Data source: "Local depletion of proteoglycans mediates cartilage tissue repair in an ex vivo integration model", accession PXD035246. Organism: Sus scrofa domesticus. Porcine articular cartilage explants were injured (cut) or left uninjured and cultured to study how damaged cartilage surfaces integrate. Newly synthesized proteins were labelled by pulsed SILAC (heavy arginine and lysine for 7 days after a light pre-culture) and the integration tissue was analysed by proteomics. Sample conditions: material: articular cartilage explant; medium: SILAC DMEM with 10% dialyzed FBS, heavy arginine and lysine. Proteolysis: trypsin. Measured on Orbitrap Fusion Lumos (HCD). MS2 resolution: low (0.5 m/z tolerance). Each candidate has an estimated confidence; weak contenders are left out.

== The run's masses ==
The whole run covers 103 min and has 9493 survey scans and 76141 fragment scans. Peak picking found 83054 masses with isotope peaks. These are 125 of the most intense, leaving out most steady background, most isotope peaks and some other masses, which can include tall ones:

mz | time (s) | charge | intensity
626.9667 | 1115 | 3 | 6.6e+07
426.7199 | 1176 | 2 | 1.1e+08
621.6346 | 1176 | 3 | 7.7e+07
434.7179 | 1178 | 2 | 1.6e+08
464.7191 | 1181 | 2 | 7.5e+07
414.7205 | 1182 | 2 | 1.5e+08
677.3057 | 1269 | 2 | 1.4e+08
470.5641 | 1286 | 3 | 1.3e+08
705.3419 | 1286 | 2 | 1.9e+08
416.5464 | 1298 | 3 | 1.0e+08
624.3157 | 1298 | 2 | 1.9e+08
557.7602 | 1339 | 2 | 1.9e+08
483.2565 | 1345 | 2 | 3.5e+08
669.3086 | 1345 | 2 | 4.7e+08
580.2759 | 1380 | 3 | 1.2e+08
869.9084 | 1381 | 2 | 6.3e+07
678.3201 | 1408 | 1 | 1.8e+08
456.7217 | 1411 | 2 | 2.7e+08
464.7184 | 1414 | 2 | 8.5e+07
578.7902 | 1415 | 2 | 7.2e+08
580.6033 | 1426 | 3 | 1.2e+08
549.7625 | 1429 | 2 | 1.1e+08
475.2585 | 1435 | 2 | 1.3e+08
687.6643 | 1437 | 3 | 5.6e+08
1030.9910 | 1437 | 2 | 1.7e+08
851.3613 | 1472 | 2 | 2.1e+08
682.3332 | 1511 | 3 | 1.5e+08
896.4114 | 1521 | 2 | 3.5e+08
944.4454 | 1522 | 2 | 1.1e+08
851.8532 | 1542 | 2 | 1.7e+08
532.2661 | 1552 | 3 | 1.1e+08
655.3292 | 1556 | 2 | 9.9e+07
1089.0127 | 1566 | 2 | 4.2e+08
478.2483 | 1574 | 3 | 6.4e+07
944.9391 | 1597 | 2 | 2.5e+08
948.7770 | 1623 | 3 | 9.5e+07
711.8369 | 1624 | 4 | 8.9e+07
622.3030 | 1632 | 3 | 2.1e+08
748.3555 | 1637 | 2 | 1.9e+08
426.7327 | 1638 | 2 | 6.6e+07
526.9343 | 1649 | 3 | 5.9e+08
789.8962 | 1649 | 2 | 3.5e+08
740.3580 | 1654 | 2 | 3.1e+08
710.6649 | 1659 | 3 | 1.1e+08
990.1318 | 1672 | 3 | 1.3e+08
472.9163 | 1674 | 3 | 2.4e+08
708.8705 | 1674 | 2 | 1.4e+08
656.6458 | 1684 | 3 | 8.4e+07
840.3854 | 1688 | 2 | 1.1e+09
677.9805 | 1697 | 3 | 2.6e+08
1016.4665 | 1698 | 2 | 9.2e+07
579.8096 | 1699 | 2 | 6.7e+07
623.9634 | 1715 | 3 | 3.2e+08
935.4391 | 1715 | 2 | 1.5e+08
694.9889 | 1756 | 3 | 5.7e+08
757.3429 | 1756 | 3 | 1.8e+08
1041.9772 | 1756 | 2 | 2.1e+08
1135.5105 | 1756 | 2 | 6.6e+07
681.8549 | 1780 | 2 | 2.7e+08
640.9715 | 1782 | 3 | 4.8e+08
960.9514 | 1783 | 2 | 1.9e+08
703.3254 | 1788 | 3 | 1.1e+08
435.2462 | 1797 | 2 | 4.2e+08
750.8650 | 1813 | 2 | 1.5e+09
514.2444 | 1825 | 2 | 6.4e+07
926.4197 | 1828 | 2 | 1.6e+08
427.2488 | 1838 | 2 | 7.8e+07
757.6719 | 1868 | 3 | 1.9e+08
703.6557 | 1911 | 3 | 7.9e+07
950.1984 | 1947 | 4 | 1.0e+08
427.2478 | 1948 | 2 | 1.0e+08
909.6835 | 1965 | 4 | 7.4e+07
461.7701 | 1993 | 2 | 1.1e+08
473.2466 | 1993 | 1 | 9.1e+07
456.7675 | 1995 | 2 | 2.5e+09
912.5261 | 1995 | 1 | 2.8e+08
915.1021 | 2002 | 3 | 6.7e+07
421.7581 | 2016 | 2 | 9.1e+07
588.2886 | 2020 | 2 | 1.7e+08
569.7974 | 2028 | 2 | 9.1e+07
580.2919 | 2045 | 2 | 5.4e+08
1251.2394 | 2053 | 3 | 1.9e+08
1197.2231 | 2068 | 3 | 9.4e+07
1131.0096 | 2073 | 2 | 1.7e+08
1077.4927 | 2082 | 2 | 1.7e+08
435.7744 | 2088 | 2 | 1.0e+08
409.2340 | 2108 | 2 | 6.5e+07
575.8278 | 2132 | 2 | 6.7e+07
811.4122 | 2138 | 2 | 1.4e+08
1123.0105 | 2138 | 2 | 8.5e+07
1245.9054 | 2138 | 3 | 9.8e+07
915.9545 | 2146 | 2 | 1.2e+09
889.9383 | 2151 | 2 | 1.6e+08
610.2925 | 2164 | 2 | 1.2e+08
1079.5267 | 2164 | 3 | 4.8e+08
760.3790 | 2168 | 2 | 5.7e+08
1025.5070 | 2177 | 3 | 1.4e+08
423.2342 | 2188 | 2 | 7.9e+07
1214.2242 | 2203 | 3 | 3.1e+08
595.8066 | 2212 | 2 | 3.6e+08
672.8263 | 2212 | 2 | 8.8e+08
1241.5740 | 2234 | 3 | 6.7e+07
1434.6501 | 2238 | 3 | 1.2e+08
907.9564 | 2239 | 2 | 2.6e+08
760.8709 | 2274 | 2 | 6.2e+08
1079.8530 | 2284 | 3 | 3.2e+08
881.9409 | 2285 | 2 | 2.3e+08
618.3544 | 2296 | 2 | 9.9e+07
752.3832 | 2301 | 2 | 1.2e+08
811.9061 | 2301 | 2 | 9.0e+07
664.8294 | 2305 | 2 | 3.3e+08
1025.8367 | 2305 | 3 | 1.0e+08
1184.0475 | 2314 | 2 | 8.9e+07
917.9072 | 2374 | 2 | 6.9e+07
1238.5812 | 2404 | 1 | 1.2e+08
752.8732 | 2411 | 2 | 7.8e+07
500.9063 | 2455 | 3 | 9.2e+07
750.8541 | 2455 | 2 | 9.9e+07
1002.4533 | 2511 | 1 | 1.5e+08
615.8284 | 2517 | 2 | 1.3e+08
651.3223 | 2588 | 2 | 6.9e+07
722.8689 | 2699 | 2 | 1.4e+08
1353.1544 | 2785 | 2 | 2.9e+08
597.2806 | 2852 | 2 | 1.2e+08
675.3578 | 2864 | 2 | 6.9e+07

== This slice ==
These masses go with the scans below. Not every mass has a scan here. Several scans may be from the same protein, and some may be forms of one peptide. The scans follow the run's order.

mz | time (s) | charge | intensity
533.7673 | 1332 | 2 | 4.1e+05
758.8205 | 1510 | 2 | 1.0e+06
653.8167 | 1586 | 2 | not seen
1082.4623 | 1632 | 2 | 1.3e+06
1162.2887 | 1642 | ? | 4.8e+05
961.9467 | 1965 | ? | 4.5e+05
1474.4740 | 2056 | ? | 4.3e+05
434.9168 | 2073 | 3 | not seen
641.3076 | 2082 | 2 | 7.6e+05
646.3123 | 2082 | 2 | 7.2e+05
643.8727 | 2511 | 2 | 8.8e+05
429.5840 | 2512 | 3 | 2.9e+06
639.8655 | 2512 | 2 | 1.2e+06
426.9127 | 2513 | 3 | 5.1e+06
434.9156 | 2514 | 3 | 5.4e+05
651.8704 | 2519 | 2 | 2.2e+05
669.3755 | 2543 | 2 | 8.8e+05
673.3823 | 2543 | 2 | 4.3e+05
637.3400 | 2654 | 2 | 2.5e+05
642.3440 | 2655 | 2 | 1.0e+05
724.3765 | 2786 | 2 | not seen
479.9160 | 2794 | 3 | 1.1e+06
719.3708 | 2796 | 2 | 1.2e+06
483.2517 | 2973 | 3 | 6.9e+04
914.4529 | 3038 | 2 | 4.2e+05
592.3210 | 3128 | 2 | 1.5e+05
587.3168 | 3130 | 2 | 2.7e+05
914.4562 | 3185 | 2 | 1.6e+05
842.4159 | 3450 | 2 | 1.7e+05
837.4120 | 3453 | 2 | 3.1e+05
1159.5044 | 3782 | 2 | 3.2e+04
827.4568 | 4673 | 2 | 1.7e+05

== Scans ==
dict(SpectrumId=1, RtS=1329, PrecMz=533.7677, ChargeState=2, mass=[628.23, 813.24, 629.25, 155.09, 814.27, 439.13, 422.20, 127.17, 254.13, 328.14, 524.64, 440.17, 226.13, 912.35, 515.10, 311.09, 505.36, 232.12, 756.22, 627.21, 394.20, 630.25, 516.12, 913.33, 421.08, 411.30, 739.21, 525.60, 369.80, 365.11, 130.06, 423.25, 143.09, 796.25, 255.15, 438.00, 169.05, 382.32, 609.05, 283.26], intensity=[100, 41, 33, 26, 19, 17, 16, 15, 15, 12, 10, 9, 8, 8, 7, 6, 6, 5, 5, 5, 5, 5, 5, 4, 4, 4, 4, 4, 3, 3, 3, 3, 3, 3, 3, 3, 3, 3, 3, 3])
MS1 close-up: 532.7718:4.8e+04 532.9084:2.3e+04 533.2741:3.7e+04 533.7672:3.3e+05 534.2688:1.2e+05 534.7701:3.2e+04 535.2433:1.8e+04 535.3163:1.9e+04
Suggested sequence: R[+10.0083]SGQNGQSSK[+8.0142] (moderate, 65%) or something else (very weak, 35%)
Protein: procollagen-proline 3-dioxygenase (A0A480S829), if the peptide is right
Identified fragments: 155.09 (y1+) | 628.23 (y6+) | 756.22 (y7+) | 813.24 (y8+) | 254.13 (b2+) | 439.13 (b4+) | 912.35 (b9+) | 739.21 (y7-NH3+) | 796.25 (y8-NH3+) | 421.08 (b4-H2O+) | 422.20 (b4-NH3+) | 226.13 (a2+) | 411.30 (a4+) | 524.64 (parent-H2O++) | 423.25 (b4-NH3+ isotope) | 629.25 (y6+ isotope) | 814.27 (y8+ isotope) | 913.33 (b9+ isotope)

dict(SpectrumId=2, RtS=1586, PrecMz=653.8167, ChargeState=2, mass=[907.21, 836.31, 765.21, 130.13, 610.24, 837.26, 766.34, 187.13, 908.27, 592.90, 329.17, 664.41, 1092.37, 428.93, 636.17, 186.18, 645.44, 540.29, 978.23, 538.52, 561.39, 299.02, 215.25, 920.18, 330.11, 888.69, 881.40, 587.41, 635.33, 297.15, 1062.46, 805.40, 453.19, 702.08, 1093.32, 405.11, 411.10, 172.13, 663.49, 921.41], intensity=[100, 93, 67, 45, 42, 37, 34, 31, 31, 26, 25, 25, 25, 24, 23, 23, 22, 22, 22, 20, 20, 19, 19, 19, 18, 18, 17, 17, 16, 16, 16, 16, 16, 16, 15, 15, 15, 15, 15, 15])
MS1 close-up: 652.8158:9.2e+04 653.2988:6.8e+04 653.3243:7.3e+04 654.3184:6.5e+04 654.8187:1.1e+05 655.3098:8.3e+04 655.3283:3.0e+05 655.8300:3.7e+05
Suggested sequence: LTNAAATSGDGYR[+10.0083] (very strong, 99%)
Protein: procollagen-proline 3-dioxygenase (A0A480S829)
Identified fragments: 405.11 (y3+) | 664.41 (y6+) | 765.21 (y7+) | 836.31 (y8+) | 907.21 (y9+) | 978.23 (y10+) | 1092.37 (y11+) | 215.25 (b2+) | 329.17 (b3+) | 453.19 (b5-H2O+) | 187.13 (a2+) | 766.34 (y7+ isotope) | 837.26 (y8+ isotope) | 908.27 (y9+ isotope) | 1093.32 (y11+ isotope)

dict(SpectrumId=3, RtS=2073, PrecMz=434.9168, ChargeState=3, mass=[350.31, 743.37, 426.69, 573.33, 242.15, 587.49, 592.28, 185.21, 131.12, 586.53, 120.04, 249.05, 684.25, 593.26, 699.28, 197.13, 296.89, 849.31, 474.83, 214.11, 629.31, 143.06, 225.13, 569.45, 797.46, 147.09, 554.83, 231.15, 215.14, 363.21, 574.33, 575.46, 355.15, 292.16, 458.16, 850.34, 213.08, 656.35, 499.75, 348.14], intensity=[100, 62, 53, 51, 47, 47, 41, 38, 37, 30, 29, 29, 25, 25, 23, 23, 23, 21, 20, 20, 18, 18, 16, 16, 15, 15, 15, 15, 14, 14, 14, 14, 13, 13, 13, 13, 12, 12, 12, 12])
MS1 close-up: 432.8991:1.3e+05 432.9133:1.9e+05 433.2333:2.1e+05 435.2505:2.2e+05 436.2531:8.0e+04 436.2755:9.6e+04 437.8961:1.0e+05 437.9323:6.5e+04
Suggested sequence: LQIVEM[+15.9949]PLAHK[+8.0142] (very strong, 98%)
Protein: Serpin H1 (A0A480U2E1)
Identified fragments: 292.16 (y2+) | 363.21 (y3+) | 573.33 (y5+) | 849.31 (y7+) | 474.83 (y8++) | 242.15 (b2+) | 355.15 (b3+) | 225.13 (b2-NH3+) | 214.11 (a2+) | 574.33 (y5+ isotope) | 850.34 (y7+ isotope)

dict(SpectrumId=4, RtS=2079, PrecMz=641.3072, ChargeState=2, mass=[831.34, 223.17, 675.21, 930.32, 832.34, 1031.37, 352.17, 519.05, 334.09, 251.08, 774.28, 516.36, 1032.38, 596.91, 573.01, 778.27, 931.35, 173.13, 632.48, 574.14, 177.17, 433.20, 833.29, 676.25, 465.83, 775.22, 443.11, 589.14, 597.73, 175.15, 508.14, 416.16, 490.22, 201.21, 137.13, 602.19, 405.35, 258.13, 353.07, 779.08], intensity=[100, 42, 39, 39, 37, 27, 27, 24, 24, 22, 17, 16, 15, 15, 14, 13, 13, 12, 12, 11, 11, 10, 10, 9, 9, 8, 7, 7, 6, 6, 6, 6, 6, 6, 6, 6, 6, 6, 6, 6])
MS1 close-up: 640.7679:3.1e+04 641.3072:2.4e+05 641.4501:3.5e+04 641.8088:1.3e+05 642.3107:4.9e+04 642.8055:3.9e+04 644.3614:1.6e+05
Suggested sequence: SYTVGVTMMHR (very strong, 99%)
Protein: Serpin H1 (A0A480U2E1)
Identified fragments: 175.15 (y1+) | 443.11 (y3+) | 574.14 (y4+) | 675.21 (y5+) | 774.28 (y6+) | 831.34 (y7+) | 416.16 (y7++) | 930.32 (y8+) | 465.83 (y8++) | 1031.37 (y9+) | 516.36 (y9++) | 251.08 (b2+) | 352.17 (b3+) | 508.14 (b5+) | 334.09 (b3-H2O+) | 433.20 (b4-H2O+) | 490.22 (b5-H2O+) | 589.14 (b6-H2O+) | 223.17 (a2+) | 632.48 (parent-H2O++) | 353.07 (b3+ isotope) | 676.25 (y5+ isotope) | 775.22 (y6+ isotope) | 832.34 (y7+ isotope) | 931.35 (y8+ isotope) | 1032.38 (y9+ isotope)

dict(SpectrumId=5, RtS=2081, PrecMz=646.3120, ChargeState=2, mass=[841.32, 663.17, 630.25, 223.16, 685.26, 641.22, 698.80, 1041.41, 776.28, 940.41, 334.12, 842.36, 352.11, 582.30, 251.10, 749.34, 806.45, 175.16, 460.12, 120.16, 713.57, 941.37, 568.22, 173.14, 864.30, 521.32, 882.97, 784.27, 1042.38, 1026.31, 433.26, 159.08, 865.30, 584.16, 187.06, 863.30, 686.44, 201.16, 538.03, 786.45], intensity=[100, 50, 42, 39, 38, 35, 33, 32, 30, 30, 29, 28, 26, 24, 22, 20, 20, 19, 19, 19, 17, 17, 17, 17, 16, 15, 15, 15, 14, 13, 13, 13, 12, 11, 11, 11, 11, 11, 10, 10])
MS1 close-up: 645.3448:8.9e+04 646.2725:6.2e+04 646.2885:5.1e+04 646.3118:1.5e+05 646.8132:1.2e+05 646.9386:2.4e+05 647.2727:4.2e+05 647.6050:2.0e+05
Compared with scan 4, this peptide measures about 10.01 Da heavier. Recurring here: that scan's b2+ and b3+. Moved by the same mass: that scan's y4+ to 584.16, y5+ to 685.26, y6+ to 784.27, y7+ to 841.32, y8+ to 940.41.
Suggested sequence: SYTVGVTMMHR[+10.0083] (very strong, 99%)
Protein: Serpin H1 (A0A480U2E1)
Identified fragments: 584.16 (y4+) | 685.26 (y5+) | 784.27 (y6+) | 841.32 (y7+) | 940.41 (y8+) | 1041.41 (y9+) | 521.32 (y9++) | 251.10 (b2+) | 352.11 (b3+) | 334.12 (b3-H2O+) | 433.26 (b4-H2O+) | 223.16 (a2+) | 686.44 (y5+ isotope) | 842.36 (y7+ isotope) | 941.37 (y8+ isotope) | 1042.38 (y9+ isotope)

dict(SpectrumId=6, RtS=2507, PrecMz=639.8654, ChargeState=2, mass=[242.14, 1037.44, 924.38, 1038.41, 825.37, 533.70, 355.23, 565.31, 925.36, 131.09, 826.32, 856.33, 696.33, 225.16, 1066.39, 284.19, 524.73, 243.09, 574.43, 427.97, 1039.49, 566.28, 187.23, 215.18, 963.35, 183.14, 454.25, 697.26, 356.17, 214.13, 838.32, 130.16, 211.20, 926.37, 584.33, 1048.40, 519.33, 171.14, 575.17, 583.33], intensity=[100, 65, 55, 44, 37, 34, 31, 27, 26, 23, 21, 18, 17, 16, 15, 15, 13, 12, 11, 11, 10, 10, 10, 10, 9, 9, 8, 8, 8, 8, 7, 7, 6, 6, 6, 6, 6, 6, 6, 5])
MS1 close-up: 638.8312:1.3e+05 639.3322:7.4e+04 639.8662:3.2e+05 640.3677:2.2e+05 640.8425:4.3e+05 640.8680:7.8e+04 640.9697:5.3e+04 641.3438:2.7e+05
Suggested sequence: LQIVEMPLAHK (very strong, 99%)
Protein: Serpin H1 (A0A480U2E1)
Identified fragments: 284.19 (y2+) | 565.31 (y5+) | 696.33 (y6+) | 825.37 (y7+) | 924.38 (y8+) | 1037.44 (y9+) | 519.33 (y9++) | 242.14 (b2+) | 454.25 (b4+) | 583.33 (b5+) | 130.16 (y1-NH3+) | 574.43 (y10-H2O++) | 225.16 (b2-NH3+) | 214.13 (a2+) | 355.23 (b3+ or y3+) | 826.32 (y7+ isotope) | 925.36 (y8+ isotope) | 1038.41 (y9+ isotope)

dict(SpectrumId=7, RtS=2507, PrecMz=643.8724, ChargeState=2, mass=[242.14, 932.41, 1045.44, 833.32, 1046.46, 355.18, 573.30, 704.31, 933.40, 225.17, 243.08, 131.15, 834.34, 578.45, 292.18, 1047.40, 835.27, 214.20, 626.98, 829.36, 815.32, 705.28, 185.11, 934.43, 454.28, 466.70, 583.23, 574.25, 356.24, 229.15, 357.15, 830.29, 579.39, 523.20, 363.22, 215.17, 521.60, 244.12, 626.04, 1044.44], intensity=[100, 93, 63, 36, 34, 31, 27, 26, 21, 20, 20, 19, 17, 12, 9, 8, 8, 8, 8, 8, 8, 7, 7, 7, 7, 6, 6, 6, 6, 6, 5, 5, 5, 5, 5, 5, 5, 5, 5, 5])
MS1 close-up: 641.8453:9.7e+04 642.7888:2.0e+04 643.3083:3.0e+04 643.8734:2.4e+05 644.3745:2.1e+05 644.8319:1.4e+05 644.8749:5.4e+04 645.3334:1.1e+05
Compared with scan 6, this peptide measures about 8.01 Da heavier. The peaks in common include that scan's b2+, b4+ and b5+. Shifted by that mass: scan 6's y2+ to 292.18, y5+ to 573.30, y6+ to 704.31, y7+ to 833.32, y8+ to 932.41.
Suggested sequence: LQIVEMPLAHK[+8.0142] (very strong, 99%)
Protein: Serpin H1 (A0A480U2E1)
Identified fragments: 292.18 (y2+) | 363.22 (y3+) | 573.30 (y5+) | 704.31 (y6+) | 833.32 (y7+) | 932.41 (y8+) | 466.70 (y8++) | 1045.44 (y9+) | 523.20 (y9++) | 242.14 (b2+) | 355.18 (b3+) | 454.28 (b4+) | 583.23 (b5+) | 815.32 (y7-H2O+) | 578.45 (y10-H2O++) | 225.17 (b2-NH3+) | 214.20 (a2+) | 356.24 (b3+ isotope) | 574.25 (y5+ isotope) | 705.28 (y6+ isotope) | 834.34 (y7+ isotope) | 933.40 (y8+ isotope) | 1046.46 (y9+ isotope)

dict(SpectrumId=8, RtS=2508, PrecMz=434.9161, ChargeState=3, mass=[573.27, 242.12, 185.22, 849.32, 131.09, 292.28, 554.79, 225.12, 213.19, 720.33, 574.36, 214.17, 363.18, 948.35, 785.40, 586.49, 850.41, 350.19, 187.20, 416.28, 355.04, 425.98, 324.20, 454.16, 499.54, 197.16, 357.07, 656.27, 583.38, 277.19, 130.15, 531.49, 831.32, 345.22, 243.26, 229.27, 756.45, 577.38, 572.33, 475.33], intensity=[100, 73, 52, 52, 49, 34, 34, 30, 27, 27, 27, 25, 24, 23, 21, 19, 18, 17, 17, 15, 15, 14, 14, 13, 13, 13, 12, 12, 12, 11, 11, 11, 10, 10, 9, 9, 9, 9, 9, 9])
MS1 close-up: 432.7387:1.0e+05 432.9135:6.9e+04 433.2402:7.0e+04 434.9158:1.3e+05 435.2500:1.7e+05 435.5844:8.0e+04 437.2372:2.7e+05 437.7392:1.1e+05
The same precursor as scan 3, but 7 min later. Shared peaks include that scan's b2+, b3+, y3+, y5+ and y7+.
Suggested sequence: LQIVEM[+15.9949]PLAHK[+8.0142] (moderate, 80%) or LQIVEMP[+15.9949]LAHK[+8.0142] (very weak, 20%)
Protein: Serpin H1 (A0A480U2E1)
Identified fragments for the first candidate: 363.18 (y3+) | 573.27 (y5+) | 720.33 (y6+) | 849.32 (y7+) | 948.35 (y8+) | 531.49 (y9++) | 242.12 (b2+) | 355.04 (b3+) | 454.16 (b4+) | 583.38 (b5+) | 345.22 (y3-H2O+) | 416.28 (y7-H2O++) | 225.12 (b2-NH3+) | 292.28 (b5++ or y2+) | 574.36 (y5+ isotope) | 850.41 (y7+ isotope)

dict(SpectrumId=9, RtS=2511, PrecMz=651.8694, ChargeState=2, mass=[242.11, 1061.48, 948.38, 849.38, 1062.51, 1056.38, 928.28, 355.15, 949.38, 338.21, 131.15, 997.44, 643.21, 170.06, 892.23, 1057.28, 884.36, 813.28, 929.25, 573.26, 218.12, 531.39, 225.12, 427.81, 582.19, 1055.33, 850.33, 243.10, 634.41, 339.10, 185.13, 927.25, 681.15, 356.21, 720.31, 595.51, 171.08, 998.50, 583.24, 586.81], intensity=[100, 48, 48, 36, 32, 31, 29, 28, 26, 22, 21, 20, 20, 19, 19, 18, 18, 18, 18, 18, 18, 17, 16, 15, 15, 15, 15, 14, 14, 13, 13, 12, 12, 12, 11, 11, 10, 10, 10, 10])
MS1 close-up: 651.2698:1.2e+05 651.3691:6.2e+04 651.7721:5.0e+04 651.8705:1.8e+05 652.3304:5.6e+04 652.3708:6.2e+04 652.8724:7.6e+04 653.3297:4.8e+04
The same neutral mass as scan 3, in a different charge state, but 7 min later. Recurring here: scan 3's b2+, b3+, y5+ and y7+.
Suggested sequence: LQIVEM[+15.9949]PLAHK[+8.0142] (strong, 95%)
Protein: Serpin H1 (A0A480U2E1)
Identified fragments: 573.26 (y5+) | 720.31 (y6+) | 849.38 (y7+) | 948.38 (y8+) | 1061.48 (y9+) | 531.39 (y9++) | 595.51 (y10++) | 242.11 (b2+) | 355.15 (b3+) | 225.12 (b2-NH3+) | 338.21 (b3-NH3+) | 850.33 (y7+ isotope) | 949.38 (y8+ isotope) | 1062.51 (y9+ isotope)

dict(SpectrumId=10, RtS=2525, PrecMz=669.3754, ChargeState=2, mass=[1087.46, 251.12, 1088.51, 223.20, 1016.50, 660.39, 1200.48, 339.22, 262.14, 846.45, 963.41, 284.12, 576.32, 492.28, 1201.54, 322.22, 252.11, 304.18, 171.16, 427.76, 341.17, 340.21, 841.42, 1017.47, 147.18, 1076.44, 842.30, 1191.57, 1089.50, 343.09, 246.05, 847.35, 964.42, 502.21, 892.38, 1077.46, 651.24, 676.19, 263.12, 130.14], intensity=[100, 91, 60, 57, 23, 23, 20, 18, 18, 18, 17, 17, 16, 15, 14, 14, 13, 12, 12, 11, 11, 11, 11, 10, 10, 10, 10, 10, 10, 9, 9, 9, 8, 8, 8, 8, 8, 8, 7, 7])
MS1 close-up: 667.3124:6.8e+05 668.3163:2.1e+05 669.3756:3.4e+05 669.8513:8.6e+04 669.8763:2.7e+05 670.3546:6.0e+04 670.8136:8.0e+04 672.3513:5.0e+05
Suggested sequence: HLAGLGLTEAIDK (very strong, 99%)
Protein: Serpin H1 (A0A480U2E1)
Identified fragments: 147.18 (y1+) | 262.14 (y2+) | 676.19 (y6+) | 846.45 (y8+) | 1016.50 (y10+) | 1087.46 (y11+) | 251.12 (b2+) | 322.22 (b3+) | 492.28 (b5+) | 892.38 (b9+) | 963.41 (b10+) | 1076.44 (b11+) | 1191.57 (b12+) | 130.14 (y1-NH3+) | 304.18 (b3-H2O+) | 223.20 (a2+) | 660.39 (parent-H2O++) | 847.35 (y8+ isotope) | 964.42 (b10+ isotope) | 1017.47 (y10+ isotope) | 1077.46 (b11+ isotope) | 1088.51 (y11+ isotope)

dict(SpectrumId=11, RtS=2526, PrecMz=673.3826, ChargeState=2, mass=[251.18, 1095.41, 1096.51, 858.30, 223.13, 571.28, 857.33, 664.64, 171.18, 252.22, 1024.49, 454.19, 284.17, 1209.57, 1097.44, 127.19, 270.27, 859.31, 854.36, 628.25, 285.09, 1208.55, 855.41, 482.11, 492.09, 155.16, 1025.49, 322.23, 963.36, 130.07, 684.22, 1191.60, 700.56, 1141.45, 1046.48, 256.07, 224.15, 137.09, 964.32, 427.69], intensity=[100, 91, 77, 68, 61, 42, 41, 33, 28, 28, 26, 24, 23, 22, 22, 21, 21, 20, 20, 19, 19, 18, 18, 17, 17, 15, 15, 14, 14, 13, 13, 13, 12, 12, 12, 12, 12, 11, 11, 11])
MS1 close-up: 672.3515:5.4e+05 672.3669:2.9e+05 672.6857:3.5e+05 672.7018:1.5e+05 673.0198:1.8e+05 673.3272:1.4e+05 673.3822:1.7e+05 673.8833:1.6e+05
Compared with scan 10, this peptide measures about 8.01 Da heavier. The peaks in common include scan 10's b2+, b3+, b5+, b10+ and b12+. Moved by the same mass: that scan's y1+ to 155.16, y2+ to 270.27, y6+ to 684.22, y8+ to 854.36, y10+ to 1024.49.
Suggested sequence: HLAGLGLTEAIDK[+8.0142] (very strong, 99%)
Protein: Serpin H1 (A0A480U2E1)
Identified fragments: 155.16 (y1+) | 270.27 (y2+) | 454.19 (y4+) | 684.22 (y6+) | 854.36 (y8+) | 427.69 (y8++) | 1024.49 (y10+) | 1095.41 (y11+) | 1208.55 (y12+) | 251.18 (b2+) | 322.23 (b3+) | 492.09 (b5+) | 963.36 (b10+) | 1191.60 (b12+) | 137.09 (y1-H2O+) | 223.13 (a2+) | 664.64 (parent-H2O++) | 1025.49 (y10+ isotope) | 1096.51 (y11+ isotope)

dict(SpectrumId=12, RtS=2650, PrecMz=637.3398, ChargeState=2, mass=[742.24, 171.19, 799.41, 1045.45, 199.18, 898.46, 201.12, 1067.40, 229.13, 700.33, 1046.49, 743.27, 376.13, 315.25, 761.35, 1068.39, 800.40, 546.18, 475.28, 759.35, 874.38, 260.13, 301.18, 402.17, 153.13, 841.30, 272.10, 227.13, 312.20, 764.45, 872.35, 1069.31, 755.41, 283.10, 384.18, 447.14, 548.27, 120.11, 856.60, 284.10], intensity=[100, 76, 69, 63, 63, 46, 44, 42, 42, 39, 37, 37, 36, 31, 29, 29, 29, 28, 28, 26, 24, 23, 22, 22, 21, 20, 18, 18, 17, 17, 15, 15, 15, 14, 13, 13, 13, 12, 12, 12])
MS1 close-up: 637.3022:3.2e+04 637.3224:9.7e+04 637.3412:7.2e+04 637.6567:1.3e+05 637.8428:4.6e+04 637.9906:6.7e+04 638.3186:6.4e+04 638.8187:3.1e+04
Suggested sequence: PMFVVNTNVPR (strong, 90%)
Protein: Macrophage migration inhibitory factor (MIF, P80928)
Identified fragments: 272.10 (y2+) | 700.33 (y6+) | 799.41 (y7+) | 898.46 (y8+) | 1045.45 (y9+) | 229.13 (b2+) | 376.13 (b3+) | 475.28 (b4+) | 201.12 (a2+) | 447.14 (a4+) | 761.35 (a7+) | 120.11 (immonium F) | 800.40 (y7+ isotope) | 1046.49 (y9+ isotope)

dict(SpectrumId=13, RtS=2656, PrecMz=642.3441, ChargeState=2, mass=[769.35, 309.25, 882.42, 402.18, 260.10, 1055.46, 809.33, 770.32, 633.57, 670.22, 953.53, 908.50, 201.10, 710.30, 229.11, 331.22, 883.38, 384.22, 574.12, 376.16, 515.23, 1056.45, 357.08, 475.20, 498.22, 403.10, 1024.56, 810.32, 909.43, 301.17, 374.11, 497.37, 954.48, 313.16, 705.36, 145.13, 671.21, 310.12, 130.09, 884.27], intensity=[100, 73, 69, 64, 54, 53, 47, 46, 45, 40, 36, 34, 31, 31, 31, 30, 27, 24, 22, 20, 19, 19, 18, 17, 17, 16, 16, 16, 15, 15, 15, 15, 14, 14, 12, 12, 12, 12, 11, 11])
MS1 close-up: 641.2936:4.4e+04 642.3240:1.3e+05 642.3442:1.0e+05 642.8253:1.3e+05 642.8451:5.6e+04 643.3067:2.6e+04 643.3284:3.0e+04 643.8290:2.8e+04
Compared with scan 12, the neutral mass is about 10.01 Da heavier. Recurring here: that scan's b2+, b3+ and b4+. Shifted by that mass: scan 12's y6+ to 710.30, y7+ to 809.33, y8+ to 908.50, y9+ to 1055.46.
Suggested sequence: PMFVVNTNVPR[+10.0083] (moderate, 70%) or MKASGTLREYK (very weak, 5%) or something else (very weak, 25%)
Protein: Macrophage migration inhibitory factor (MIF, P80928), if the peptide is right
Identified fragments for the first candidate: 710.30 (y6+) | 809.33 (y7+) | 908.50 (y8+) | 1055.46 (y9+) | 229.11 (b2+) | 376.16 (b3+) | 475.20 (b4+) | 574.12 (b5+) | 670.22 (b6-H2O+) | 201.10 (a2+) | 633.57 (parent-H2O++) | 671.21 (b6-H2O+ isotope) | 810.32 (y7+ isotope) | 909.43 (y8+ isotope) | 1056.45 (y9+ isotope)

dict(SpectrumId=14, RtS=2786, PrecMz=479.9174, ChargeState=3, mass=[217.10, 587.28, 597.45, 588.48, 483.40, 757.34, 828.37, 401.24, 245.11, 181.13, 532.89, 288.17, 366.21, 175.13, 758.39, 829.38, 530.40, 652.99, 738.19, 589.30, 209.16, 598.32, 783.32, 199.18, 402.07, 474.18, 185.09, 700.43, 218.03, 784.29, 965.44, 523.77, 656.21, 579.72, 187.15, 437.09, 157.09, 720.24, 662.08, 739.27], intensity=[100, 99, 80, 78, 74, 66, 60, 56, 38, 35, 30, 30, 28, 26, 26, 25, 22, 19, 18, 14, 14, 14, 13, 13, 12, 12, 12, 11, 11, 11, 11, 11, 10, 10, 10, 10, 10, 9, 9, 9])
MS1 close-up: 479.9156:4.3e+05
Suggested sequence: DEEVHAGLGELLR (very strong, 99%)
Protein: Serpin H1 (A0A480U2E1)
Identified fragments: 175.13 (y1+) | 288.17 (y2+) | 401.24 (y3+) | 530.40 (y4+) | 587.28 (y5+) | 700.43 (y6+) | 757.34 (y7+) | 828.37 (y8+) | 965.44 (y9+) | 483.40 (y9++) | 532.89 (y10++) | 597.45 (y11++) | 662.08 (y12++) | 245.11 (b2+) | 738.19 (b7+) | 157.09 (y1-H2O+) | 652.99 (y12-H2O++) | 720.24 (b7-H2O+) | 217.10 (a2+) | 402.07 (y3+ isotope) | 739.27 (b7+ isotope) | 758.39 (y7+ isotope) | 829.38 (y8+ isotope)

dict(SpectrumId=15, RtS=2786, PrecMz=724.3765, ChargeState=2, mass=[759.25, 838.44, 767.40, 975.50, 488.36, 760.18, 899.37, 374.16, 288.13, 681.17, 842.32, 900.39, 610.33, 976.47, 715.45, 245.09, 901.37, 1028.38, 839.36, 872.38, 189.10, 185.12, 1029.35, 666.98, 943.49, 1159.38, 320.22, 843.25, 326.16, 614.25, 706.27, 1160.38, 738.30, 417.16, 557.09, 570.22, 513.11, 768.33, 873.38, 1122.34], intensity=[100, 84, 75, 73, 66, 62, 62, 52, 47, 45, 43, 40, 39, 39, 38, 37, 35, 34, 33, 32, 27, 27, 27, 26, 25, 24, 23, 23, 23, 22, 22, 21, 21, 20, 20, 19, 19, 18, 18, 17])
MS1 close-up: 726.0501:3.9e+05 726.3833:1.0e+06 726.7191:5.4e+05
Against scan 14, the neutral mass is about 10.01 Da heavier. Shared peaks include scan 14's b2+ and b7+. Shifted by that mass, divided by the ion's charge: scan 14's y1+ to 185.12, y7+ to 767.40, y8+ to 838.44, y9+ to 975.50, y9++ to 488.36.
Suggested sequence: DEEVHAGLGELLR[+10.0083] (very strong, 99%)
Protein: Serpin H1 (A0A480U2E1)
Identified fragments: 185.12 (y1+) | 767.40 (y7+) | 838.44 (y8+) | 975.50 (y9+) | 488.36 (y9++) | 666.98 (y12++) | 245.09 (b2+) | 374.16 (b3+) | 610.33 (b5+) | 681.17 (b6+) | 738.30 (b7+) | 715.45 (parent-H2O++) | 768.33 (y7+ isotope) | 839.36 (y8+ isotope) | 976.47 (y9+ isotope)

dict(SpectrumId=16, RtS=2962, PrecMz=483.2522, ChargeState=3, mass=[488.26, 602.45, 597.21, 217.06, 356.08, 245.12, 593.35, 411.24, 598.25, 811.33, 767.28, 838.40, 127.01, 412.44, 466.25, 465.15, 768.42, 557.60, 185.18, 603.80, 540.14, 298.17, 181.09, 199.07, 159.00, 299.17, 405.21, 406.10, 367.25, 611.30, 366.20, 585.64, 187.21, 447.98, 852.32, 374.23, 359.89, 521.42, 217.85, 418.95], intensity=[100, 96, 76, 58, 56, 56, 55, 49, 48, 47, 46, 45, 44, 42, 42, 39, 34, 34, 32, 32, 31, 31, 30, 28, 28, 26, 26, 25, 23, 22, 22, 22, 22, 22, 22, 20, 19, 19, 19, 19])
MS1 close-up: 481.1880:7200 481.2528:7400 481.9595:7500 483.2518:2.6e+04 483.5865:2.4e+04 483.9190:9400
The same neutral mass as scan 15, in a different charge state, but 3 min later. Shared peaks include that scan's b2+, b3+, y1+, y7+, y8+ and y9++.
Suggested sequence: DEEVHAGLGELLR[+10.0083] (very strong, 99%)
Protein: Serpin H1 (A0A480U2E1)
Identified fragments: 185.18 (y1+) | 298.17 (y2+) | 411.24 (y3+) | 540.14 (y4+) | 597.21 (y5+) | 767.28 (y7+) | 838.40 (y8+) | 488.26 (y9++) | 602.45 (y11++) | 245.12 (b2+) | 374.23 (b3+) | 217.06 (a2+) | 356.08 (y6++ or b3-H2O+)

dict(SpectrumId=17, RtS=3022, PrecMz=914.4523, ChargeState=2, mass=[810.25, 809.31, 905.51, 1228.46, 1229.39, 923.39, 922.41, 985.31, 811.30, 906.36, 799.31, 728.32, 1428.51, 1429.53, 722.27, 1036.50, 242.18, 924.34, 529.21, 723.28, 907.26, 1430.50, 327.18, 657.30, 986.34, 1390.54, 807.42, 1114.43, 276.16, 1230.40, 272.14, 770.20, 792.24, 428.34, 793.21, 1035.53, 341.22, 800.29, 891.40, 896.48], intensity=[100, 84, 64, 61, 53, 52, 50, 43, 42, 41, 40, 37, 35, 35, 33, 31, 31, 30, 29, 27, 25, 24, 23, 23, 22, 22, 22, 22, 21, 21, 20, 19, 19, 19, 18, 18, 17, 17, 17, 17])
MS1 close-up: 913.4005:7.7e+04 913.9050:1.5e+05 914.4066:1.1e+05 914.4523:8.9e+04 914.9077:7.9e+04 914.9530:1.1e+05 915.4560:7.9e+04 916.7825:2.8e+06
Suggested sequence: SALQSINEWAAQTTDGK[+8.0142] (very strong, 99%)
Protein: Serpin H1 (A0A480U2E1)
Identified fragments: 327.18 (y3+) | 428.34 (y4+) | 529.21 (y5+) | 657.30 (y6+) | 728.32 (y7+) | 799.31 (y8+) | 985.31 (y9+) | 1114.43 (y10+) | 1228.46 (y11+) | 1428.51 (y13+) | 272.14 (b3+) | 905.51 (parent-H2O++) | 800.29 (y8+ isotope) | 986.34 (y9+ isotope) | 1229.39 (y11+ isotope) | 1429.53 (y13+ isotope)

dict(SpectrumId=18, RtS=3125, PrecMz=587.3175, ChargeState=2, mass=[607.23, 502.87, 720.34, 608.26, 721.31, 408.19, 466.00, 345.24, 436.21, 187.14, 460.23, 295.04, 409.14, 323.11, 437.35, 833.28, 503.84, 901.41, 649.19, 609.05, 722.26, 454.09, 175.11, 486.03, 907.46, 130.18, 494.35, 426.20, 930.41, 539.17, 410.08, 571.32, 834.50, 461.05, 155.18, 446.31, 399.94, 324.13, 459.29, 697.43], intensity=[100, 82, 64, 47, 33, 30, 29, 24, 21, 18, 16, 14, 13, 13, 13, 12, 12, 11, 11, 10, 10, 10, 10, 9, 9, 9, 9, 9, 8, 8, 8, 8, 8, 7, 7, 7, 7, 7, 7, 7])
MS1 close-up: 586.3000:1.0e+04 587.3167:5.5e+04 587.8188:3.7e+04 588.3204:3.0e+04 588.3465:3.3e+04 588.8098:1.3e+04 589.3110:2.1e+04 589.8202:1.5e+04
Suggested sequence: EGGPLLFDGIR (very strong, 99%)
Protein: procollagen-proline 3-dioxygenase (A0A480S829)
Identified fragments: 175.11 (y1+) | 345.24 (y3+) | 460.23 (y4+) | 607.23 (y5+) | 720.34 (y6+) | 833.28 (y7+) | 930.41 (y8+) | 466.00 (y8++) | 494.35 (y9++) | 187.14 (b2+) | 454.09 (b5+) | 323.11 (b4-H2O+) | 436.21 (b5-H2O+) | 426.20 (a5+) | 539.17 (a6+) | 608.26 (y5+ isotope) | 721.31 (y6+ isotope)

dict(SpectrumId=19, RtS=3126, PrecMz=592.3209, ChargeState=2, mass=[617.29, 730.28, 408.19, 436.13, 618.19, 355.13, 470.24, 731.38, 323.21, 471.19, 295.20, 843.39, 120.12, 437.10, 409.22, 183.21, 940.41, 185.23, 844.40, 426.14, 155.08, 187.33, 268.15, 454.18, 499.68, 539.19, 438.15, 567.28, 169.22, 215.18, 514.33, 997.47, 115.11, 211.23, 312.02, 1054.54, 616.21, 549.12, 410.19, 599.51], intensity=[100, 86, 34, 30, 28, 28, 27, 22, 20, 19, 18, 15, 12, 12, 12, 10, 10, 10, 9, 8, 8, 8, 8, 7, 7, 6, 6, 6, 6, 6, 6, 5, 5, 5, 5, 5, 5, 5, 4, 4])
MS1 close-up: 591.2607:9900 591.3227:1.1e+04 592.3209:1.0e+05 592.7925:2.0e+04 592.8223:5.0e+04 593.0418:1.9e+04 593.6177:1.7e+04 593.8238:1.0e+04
Compared with scan 18, this peptide measures about 10.01 Da heavier. Recurring here: that scan's b5+. Moved by the same mass: scan 18's y1+ to 185.23, y3+ to 355.13, y4+ to 470.24, y5+ to 617.29, y6+ to 730.28.
Suggested sequence: EGGPLLFDGIR[+10.0083] (very strong, 99%)
Protein: procollagen-proline 3-dioxygenase (A0A480S829)
Identified fragments: 185.23 (y1+) | 355.13 (y3+) | 470.24 (y4+) | 617.29 (y5+) | 730.28 (y6+) | 843.39 (y7+) | 940.41 (y8+) | 997.47 (y9+) | 1054.54 (y10+) | 454.18 (b5+) | 567.28 (b6+) | 323.21 (b4-H2O+) | 436.13 (b5-H2O+) | 549.12 (b6-H2O+) | 426.14 (a5+) | 539.19 (a6+) | 120.12 (immonium F) | 437.10 (b5-H2O+ isotope) | 618.19 (y5+ isotope) | 731.38 (y6+ isotope) | 844.40 (y7+ isotope)

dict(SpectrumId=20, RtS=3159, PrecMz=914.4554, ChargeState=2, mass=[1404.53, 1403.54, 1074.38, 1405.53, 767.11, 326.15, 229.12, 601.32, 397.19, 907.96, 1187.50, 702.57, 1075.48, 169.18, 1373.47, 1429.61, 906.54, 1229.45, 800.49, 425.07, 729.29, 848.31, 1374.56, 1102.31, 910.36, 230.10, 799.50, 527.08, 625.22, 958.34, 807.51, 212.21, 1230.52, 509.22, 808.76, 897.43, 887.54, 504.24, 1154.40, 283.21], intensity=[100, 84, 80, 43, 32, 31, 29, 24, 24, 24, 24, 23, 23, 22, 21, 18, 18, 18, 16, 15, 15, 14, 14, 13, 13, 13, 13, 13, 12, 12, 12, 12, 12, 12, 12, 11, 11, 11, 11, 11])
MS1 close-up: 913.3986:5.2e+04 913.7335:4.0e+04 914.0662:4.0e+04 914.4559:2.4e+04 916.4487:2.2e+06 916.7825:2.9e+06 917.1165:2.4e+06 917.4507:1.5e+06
Suggested sequence: none found

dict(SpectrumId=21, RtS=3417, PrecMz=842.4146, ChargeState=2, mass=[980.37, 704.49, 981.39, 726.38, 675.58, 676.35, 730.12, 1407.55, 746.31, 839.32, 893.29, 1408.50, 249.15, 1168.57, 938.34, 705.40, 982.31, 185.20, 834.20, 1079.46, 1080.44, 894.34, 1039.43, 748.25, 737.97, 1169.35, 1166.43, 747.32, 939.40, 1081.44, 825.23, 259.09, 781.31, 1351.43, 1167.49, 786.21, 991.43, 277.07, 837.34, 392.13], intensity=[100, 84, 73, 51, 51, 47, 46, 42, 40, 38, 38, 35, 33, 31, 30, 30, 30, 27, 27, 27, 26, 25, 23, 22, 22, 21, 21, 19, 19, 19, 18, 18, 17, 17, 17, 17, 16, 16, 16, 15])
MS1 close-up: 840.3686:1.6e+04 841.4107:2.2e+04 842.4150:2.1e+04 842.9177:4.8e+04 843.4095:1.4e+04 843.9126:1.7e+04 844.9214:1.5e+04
Suggested sequence: LYGPSSVSFAEDFVR[+10.0083] (very strong, 99%)
Protein: Serpin H1 (A0A480U2E1)
Identified fragments: 185.20 (y1+) | 746.31 (y6+) | 893.29 (y7+) | 980.37 (y8+) | 1079.46 (y9+) | 1166.43 (y10+) | 1407.55 (y13+) | 786.21 (y14++) | 277.07 (b2+) | 938.34 (b9+) | 259.09 (b2-H2O+) | 991.43 (b10-H2O+) | 249.15 (a2+) | 675.58 (y12++ or y5+) | 704.49 (y13++ or b7+) | 834.20 (parent-NH3++) | 747.32 (y6+ isotope) | 894.34 (y7+ isotope) | 939.40 (b9+ isotope) | 981.39 (y8+ isotope) | 1167.49 (y10+ isotope) | 1408.50 (y13+ isotope)

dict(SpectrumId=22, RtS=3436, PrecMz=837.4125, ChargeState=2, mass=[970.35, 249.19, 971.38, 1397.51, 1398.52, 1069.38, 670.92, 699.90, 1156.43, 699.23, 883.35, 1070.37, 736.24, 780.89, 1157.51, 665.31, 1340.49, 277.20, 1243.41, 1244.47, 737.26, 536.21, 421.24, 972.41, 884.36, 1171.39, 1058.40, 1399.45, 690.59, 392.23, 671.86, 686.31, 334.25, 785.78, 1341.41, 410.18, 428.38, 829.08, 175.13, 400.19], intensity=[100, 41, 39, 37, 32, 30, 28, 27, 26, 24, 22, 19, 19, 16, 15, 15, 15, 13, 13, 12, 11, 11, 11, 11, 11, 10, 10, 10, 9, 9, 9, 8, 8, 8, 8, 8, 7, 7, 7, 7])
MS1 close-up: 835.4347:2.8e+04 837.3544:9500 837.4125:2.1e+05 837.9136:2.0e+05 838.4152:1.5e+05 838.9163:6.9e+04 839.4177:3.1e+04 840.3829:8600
Against scan 21, this peptide measures about 10.00 Da lighter. The peaks in common include that scan's b2+. Moved by the same mass: that scan's y1+ to 175.13, y6+ to 736.24, y7+ to 883.35, y8+ to 970.35, y9+ to 1069.38.
Suggested sequence: LYGPSSVSFAEDFVR (very strong, 99%)
Protein: Serpin H1 (A0A480U2E1)
Identified fragments: 175.13 (y1+) | 421.24 (y3+) | 536.21 (y4+) | 665.31 (y5+) | 736.24 (y6+) | 883.35 (y7+) | 970.35 (y8+) | 1069.38 (y9+) | 1156.43 (y10+) | 1243.41 (y11+) | 1340.49 (y12+) | 670.92 (y12++) | 1397.51 (y13+) | 699.23 (y13++) | 780.89 (y14++) | 277.20 (b2+) | 334.25 (b3+) | 686.31 (b7-H2O+) | 249.19 (a2+) | 829.08 (parent-NH3++) | 737.26 (y6+ isotope) | 884.36 (y7+ isotope) | 971.38 (y8+ isotope) | 1070.37 (y9+ isotope) | 1157.51 (y10+ isotope) | 1244.47 (y11+ isotope) | 1341.41 (y12+ isotope) | 1398.52 (y13+ isotope)

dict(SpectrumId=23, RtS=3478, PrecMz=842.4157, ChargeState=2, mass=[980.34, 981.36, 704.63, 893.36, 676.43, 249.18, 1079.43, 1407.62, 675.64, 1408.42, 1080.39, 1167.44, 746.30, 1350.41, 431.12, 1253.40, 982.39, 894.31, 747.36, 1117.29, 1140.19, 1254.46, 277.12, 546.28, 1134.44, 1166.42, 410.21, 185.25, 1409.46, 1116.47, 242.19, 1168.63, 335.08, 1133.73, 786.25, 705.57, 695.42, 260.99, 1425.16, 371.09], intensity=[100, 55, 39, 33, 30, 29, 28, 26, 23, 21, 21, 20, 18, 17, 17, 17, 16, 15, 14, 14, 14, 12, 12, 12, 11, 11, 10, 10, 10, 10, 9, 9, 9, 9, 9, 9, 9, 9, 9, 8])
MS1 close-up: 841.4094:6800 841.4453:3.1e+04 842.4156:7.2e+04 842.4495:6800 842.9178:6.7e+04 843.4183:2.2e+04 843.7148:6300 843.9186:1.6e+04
Same precursor as scan 21. Shared peaks include scan 21's y1+, y6+, y7+, y8+, y9+, y10+, y13+ and y14++.
Suggested sequence: LYGPSSVSFAEDFVR[+10.0083] (very strong, 99%)
Protein: Serpin H1 (A0A480U2E1)
Identified fragments: 185.25 (y1+) | 546.28 (y4+) | 746.30 (y6+) | 893.36 (y7+) | 980.34 (y8+) | 1079.43 (y9+) | 1166.42 (y10+) | 1350.41 (y12+) | 1407.62 (y13+) | 704.63 (y13++) | 786.25 (y14++) | 277.12 (b2+) | 695.42 (y13-H2O++) | 249.18 (a2+) | 431.12 (b4+ or y3+) | 1253.40 (b12+ or y11+) | 894.31 (y7+ isotope) | 981.36 (y8+ isotope) | 1080.39 (y9+ isotope)

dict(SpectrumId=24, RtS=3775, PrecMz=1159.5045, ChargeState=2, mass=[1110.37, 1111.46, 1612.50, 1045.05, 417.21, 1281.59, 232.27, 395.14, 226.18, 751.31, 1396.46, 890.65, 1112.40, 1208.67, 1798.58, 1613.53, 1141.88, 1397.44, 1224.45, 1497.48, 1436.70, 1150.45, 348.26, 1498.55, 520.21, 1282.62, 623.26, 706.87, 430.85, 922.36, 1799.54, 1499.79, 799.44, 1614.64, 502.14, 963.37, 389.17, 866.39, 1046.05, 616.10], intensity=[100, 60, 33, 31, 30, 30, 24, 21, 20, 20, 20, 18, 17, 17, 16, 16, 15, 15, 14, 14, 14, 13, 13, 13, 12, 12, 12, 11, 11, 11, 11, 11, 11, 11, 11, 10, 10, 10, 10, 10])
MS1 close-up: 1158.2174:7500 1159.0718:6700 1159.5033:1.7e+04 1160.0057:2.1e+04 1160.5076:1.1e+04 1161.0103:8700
Suggested sequence: ATAFEWDTDGNPFDQDIYGR (very strong, 99%)
Protein: Serpin H1 (A0A480U2E1)
Identified fragments: 232.27 (y2+) | 395.14 (y3+) | 623.26 (y5+) | 751.31 (y6+) | 866.39 (y7+) | 1110.37 (y9+) | 1224.45 (y10+) | 1281.59 (y11+) | 1396.46 (y12+) | 1497.48 (y13+) | 1612.50 (y14+) | 1798.58 (y15+) | 520.21 (b5+) | 922.36 (b8+) | 226.18 (b3-H2O+) | 502.14 (b5-H2O+) | 1150.45 (parent-H2O++) | 1111.46 (y9+ isotope) | 1282.62 (y11+ isotope) | 1397.44 (y12+ isotope) | 1498.55 (y13+ isotope) | 1613.53 (y14+ isotope) | 1799.54 (y15+ isotope)

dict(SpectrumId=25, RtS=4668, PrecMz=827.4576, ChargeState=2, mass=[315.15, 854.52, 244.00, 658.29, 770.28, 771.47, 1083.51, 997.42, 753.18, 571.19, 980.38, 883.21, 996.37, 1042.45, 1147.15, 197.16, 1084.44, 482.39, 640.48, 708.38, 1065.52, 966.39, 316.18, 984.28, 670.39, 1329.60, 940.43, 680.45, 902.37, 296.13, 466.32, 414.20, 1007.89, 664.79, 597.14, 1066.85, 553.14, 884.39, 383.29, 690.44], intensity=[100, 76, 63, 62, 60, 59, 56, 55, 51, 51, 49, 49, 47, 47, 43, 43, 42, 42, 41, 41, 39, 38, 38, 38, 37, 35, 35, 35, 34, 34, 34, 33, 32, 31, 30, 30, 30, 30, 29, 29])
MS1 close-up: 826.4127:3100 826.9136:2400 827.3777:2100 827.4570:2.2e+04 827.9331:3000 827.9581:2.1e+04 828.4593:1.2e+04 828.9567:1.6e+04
Suggested sequence: DQAVENILLSPVVVAS (very strong, 99%)
Protein: Serpin H1 (A0A480U2E1)
Identified fragments: 571.19 (y6+) | 658.29 (y7+) | 997.42 (y10+) | 244.00 (b2+) | 315.15 (b3+) | 414.20 (b4+) | 770.28 (b7+) | 883.21 (b8+) | 996.37 (b9+) | 1083.51 (b10+) | 553.14 (y6-H2O+) | 753.18 (b7-NH3+) | 1065.52 (b10-H2O+) | 1084.44 (b10+ isotope)

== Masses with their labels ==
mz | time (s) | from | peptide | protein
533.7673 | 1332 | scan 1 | R[+10.0083]SGQNGQSSK[+8.0142] (uncertain) | procollagen-proline 3-dioxygenase (A0A480S829), if the peptide is right
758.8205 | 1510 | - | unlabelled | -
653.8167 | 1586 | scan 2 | LTNAAATSGDGYR[+10.0083] | procollagen-proline 3-dioxygenase (A0A480S829)
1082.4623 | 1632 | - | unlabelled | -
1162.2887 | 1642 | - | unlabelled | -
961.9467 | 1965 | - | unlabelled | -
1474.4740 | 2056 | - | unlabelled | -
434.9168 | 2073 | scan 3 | LQIVEM[+15.9949]PLAHK[+8.0142] | Serpin H1 (A0A480U2E1)
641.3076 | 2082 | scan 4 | SYTVGVTMMHR | Serpin H1 (A0A480U2E1)
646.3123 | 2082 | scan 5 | SYTVGVTMMHR[+10.0083] | Serpin H1 (A0A480U2E1)
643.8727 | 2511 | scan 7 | LQIVEMPLAHK[+8.0142] | Serpin H1 (A0A480U2E1)
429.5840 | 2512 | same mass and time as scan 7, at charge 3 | LQIVEMPLAHK[+8.0142] | Serpin H1 (A0A480U2E1)
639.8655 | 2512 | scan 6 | LQIVEMPLAHK | Serpin H1 (A0A480U2E1)
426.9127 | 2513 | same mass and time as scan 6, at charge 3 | LQIVEMPLAHK | Serpin H1 (A0A480U2E1)
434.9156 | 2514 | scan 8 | LQIVEM[+15.9949]PLAHK[+8.0142] (site uncertain) | Serpin H1 (A0A480U2E1)
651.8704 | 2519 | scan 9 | LQIVEM[+15.9949]PLAHK[+8.0142] | Serpin H1 (A0A480U2E1)
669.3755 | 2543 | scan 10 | HLAGLGLTEAIDK | Serpin H1 (A0A480U2E1)
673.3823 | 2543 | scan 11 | HLAGLGLTEAIDK[+8.0142] | Serpin H1 (A0A480U2E1)
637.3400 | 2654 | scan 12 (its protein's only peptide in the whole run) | PMFVVNTNVPR | MIF (rests on one peptide)
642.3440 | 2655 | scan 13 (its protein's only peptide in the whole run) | PMFVVNTNVPR[+10.0083] (uncertain) | MIF, if the peptide is right (rests on one peptide)
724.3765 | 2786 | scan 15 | DEEVHAGLGELLR[+10.0083] | Serpin H1 (A0A480U2E1)
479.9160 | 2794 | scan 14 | DEEVHAGLGELLR | Serpin H1 (A0A480U2E1)
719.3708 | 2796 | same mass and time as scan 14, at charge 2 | DEEVHAGLGELLR | Serpin H1 (A0A480U2E1)
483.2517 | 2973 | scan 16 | DEEVHAGLGELLR[+10.0083] | Serpin H1 (A0A480U2E1)
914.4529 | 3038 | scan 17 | SALQSINEWAAQTTDGK[+8.0142] | Serpin H1 (A0A480U2E1)
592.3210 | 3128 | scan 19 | EGGPLLFDGIR[+10.0083] | procollagen-proline 3-dioxygenase (A0A480S829)
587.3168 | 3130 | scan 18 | EGGPLLFDGIR | procollagen-proline 3-dioxygenase (A0A480S829)
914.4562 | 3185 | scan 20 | unlabelled | -
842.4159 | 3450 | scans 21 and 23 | LYGPSSVSFAEDFVR[+10.0083] | Serpin H1 (A0A480U2E1)
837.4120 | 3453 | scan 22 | LYGPSSVSFAEDFVR | Serpin H1 (A0A480U2E1)
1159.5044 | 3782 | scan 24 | ATAFEWDTDGNPFDQDIYGR | Serpin H1 (A0A480U2E1)
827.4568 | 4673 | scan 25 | DQAVENILLSPVVVAS | Serpin H1 (A0A480U2E1)

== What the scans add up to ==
- Scans 2, 18 and 19: 2 peptides of procollagen-proline 3-dioxygenase (A0A480S829). These scans cover residues 448-458 and 489-501 of its 767 residues. Scan 1 may belong here too.
- Scans 3, 4, 5, 6, 7, 8, 9, 10, 11, 14, 15, 16, 17, 21, 22, 23, 24 and 25: 8 peptides of Serpin H1 (A0A480U2E1). These scans cover residues 141-156, 184-196, 214-228, 248-264, 309-319, 333-343, 400-412 and 434-453 of its 498 residues.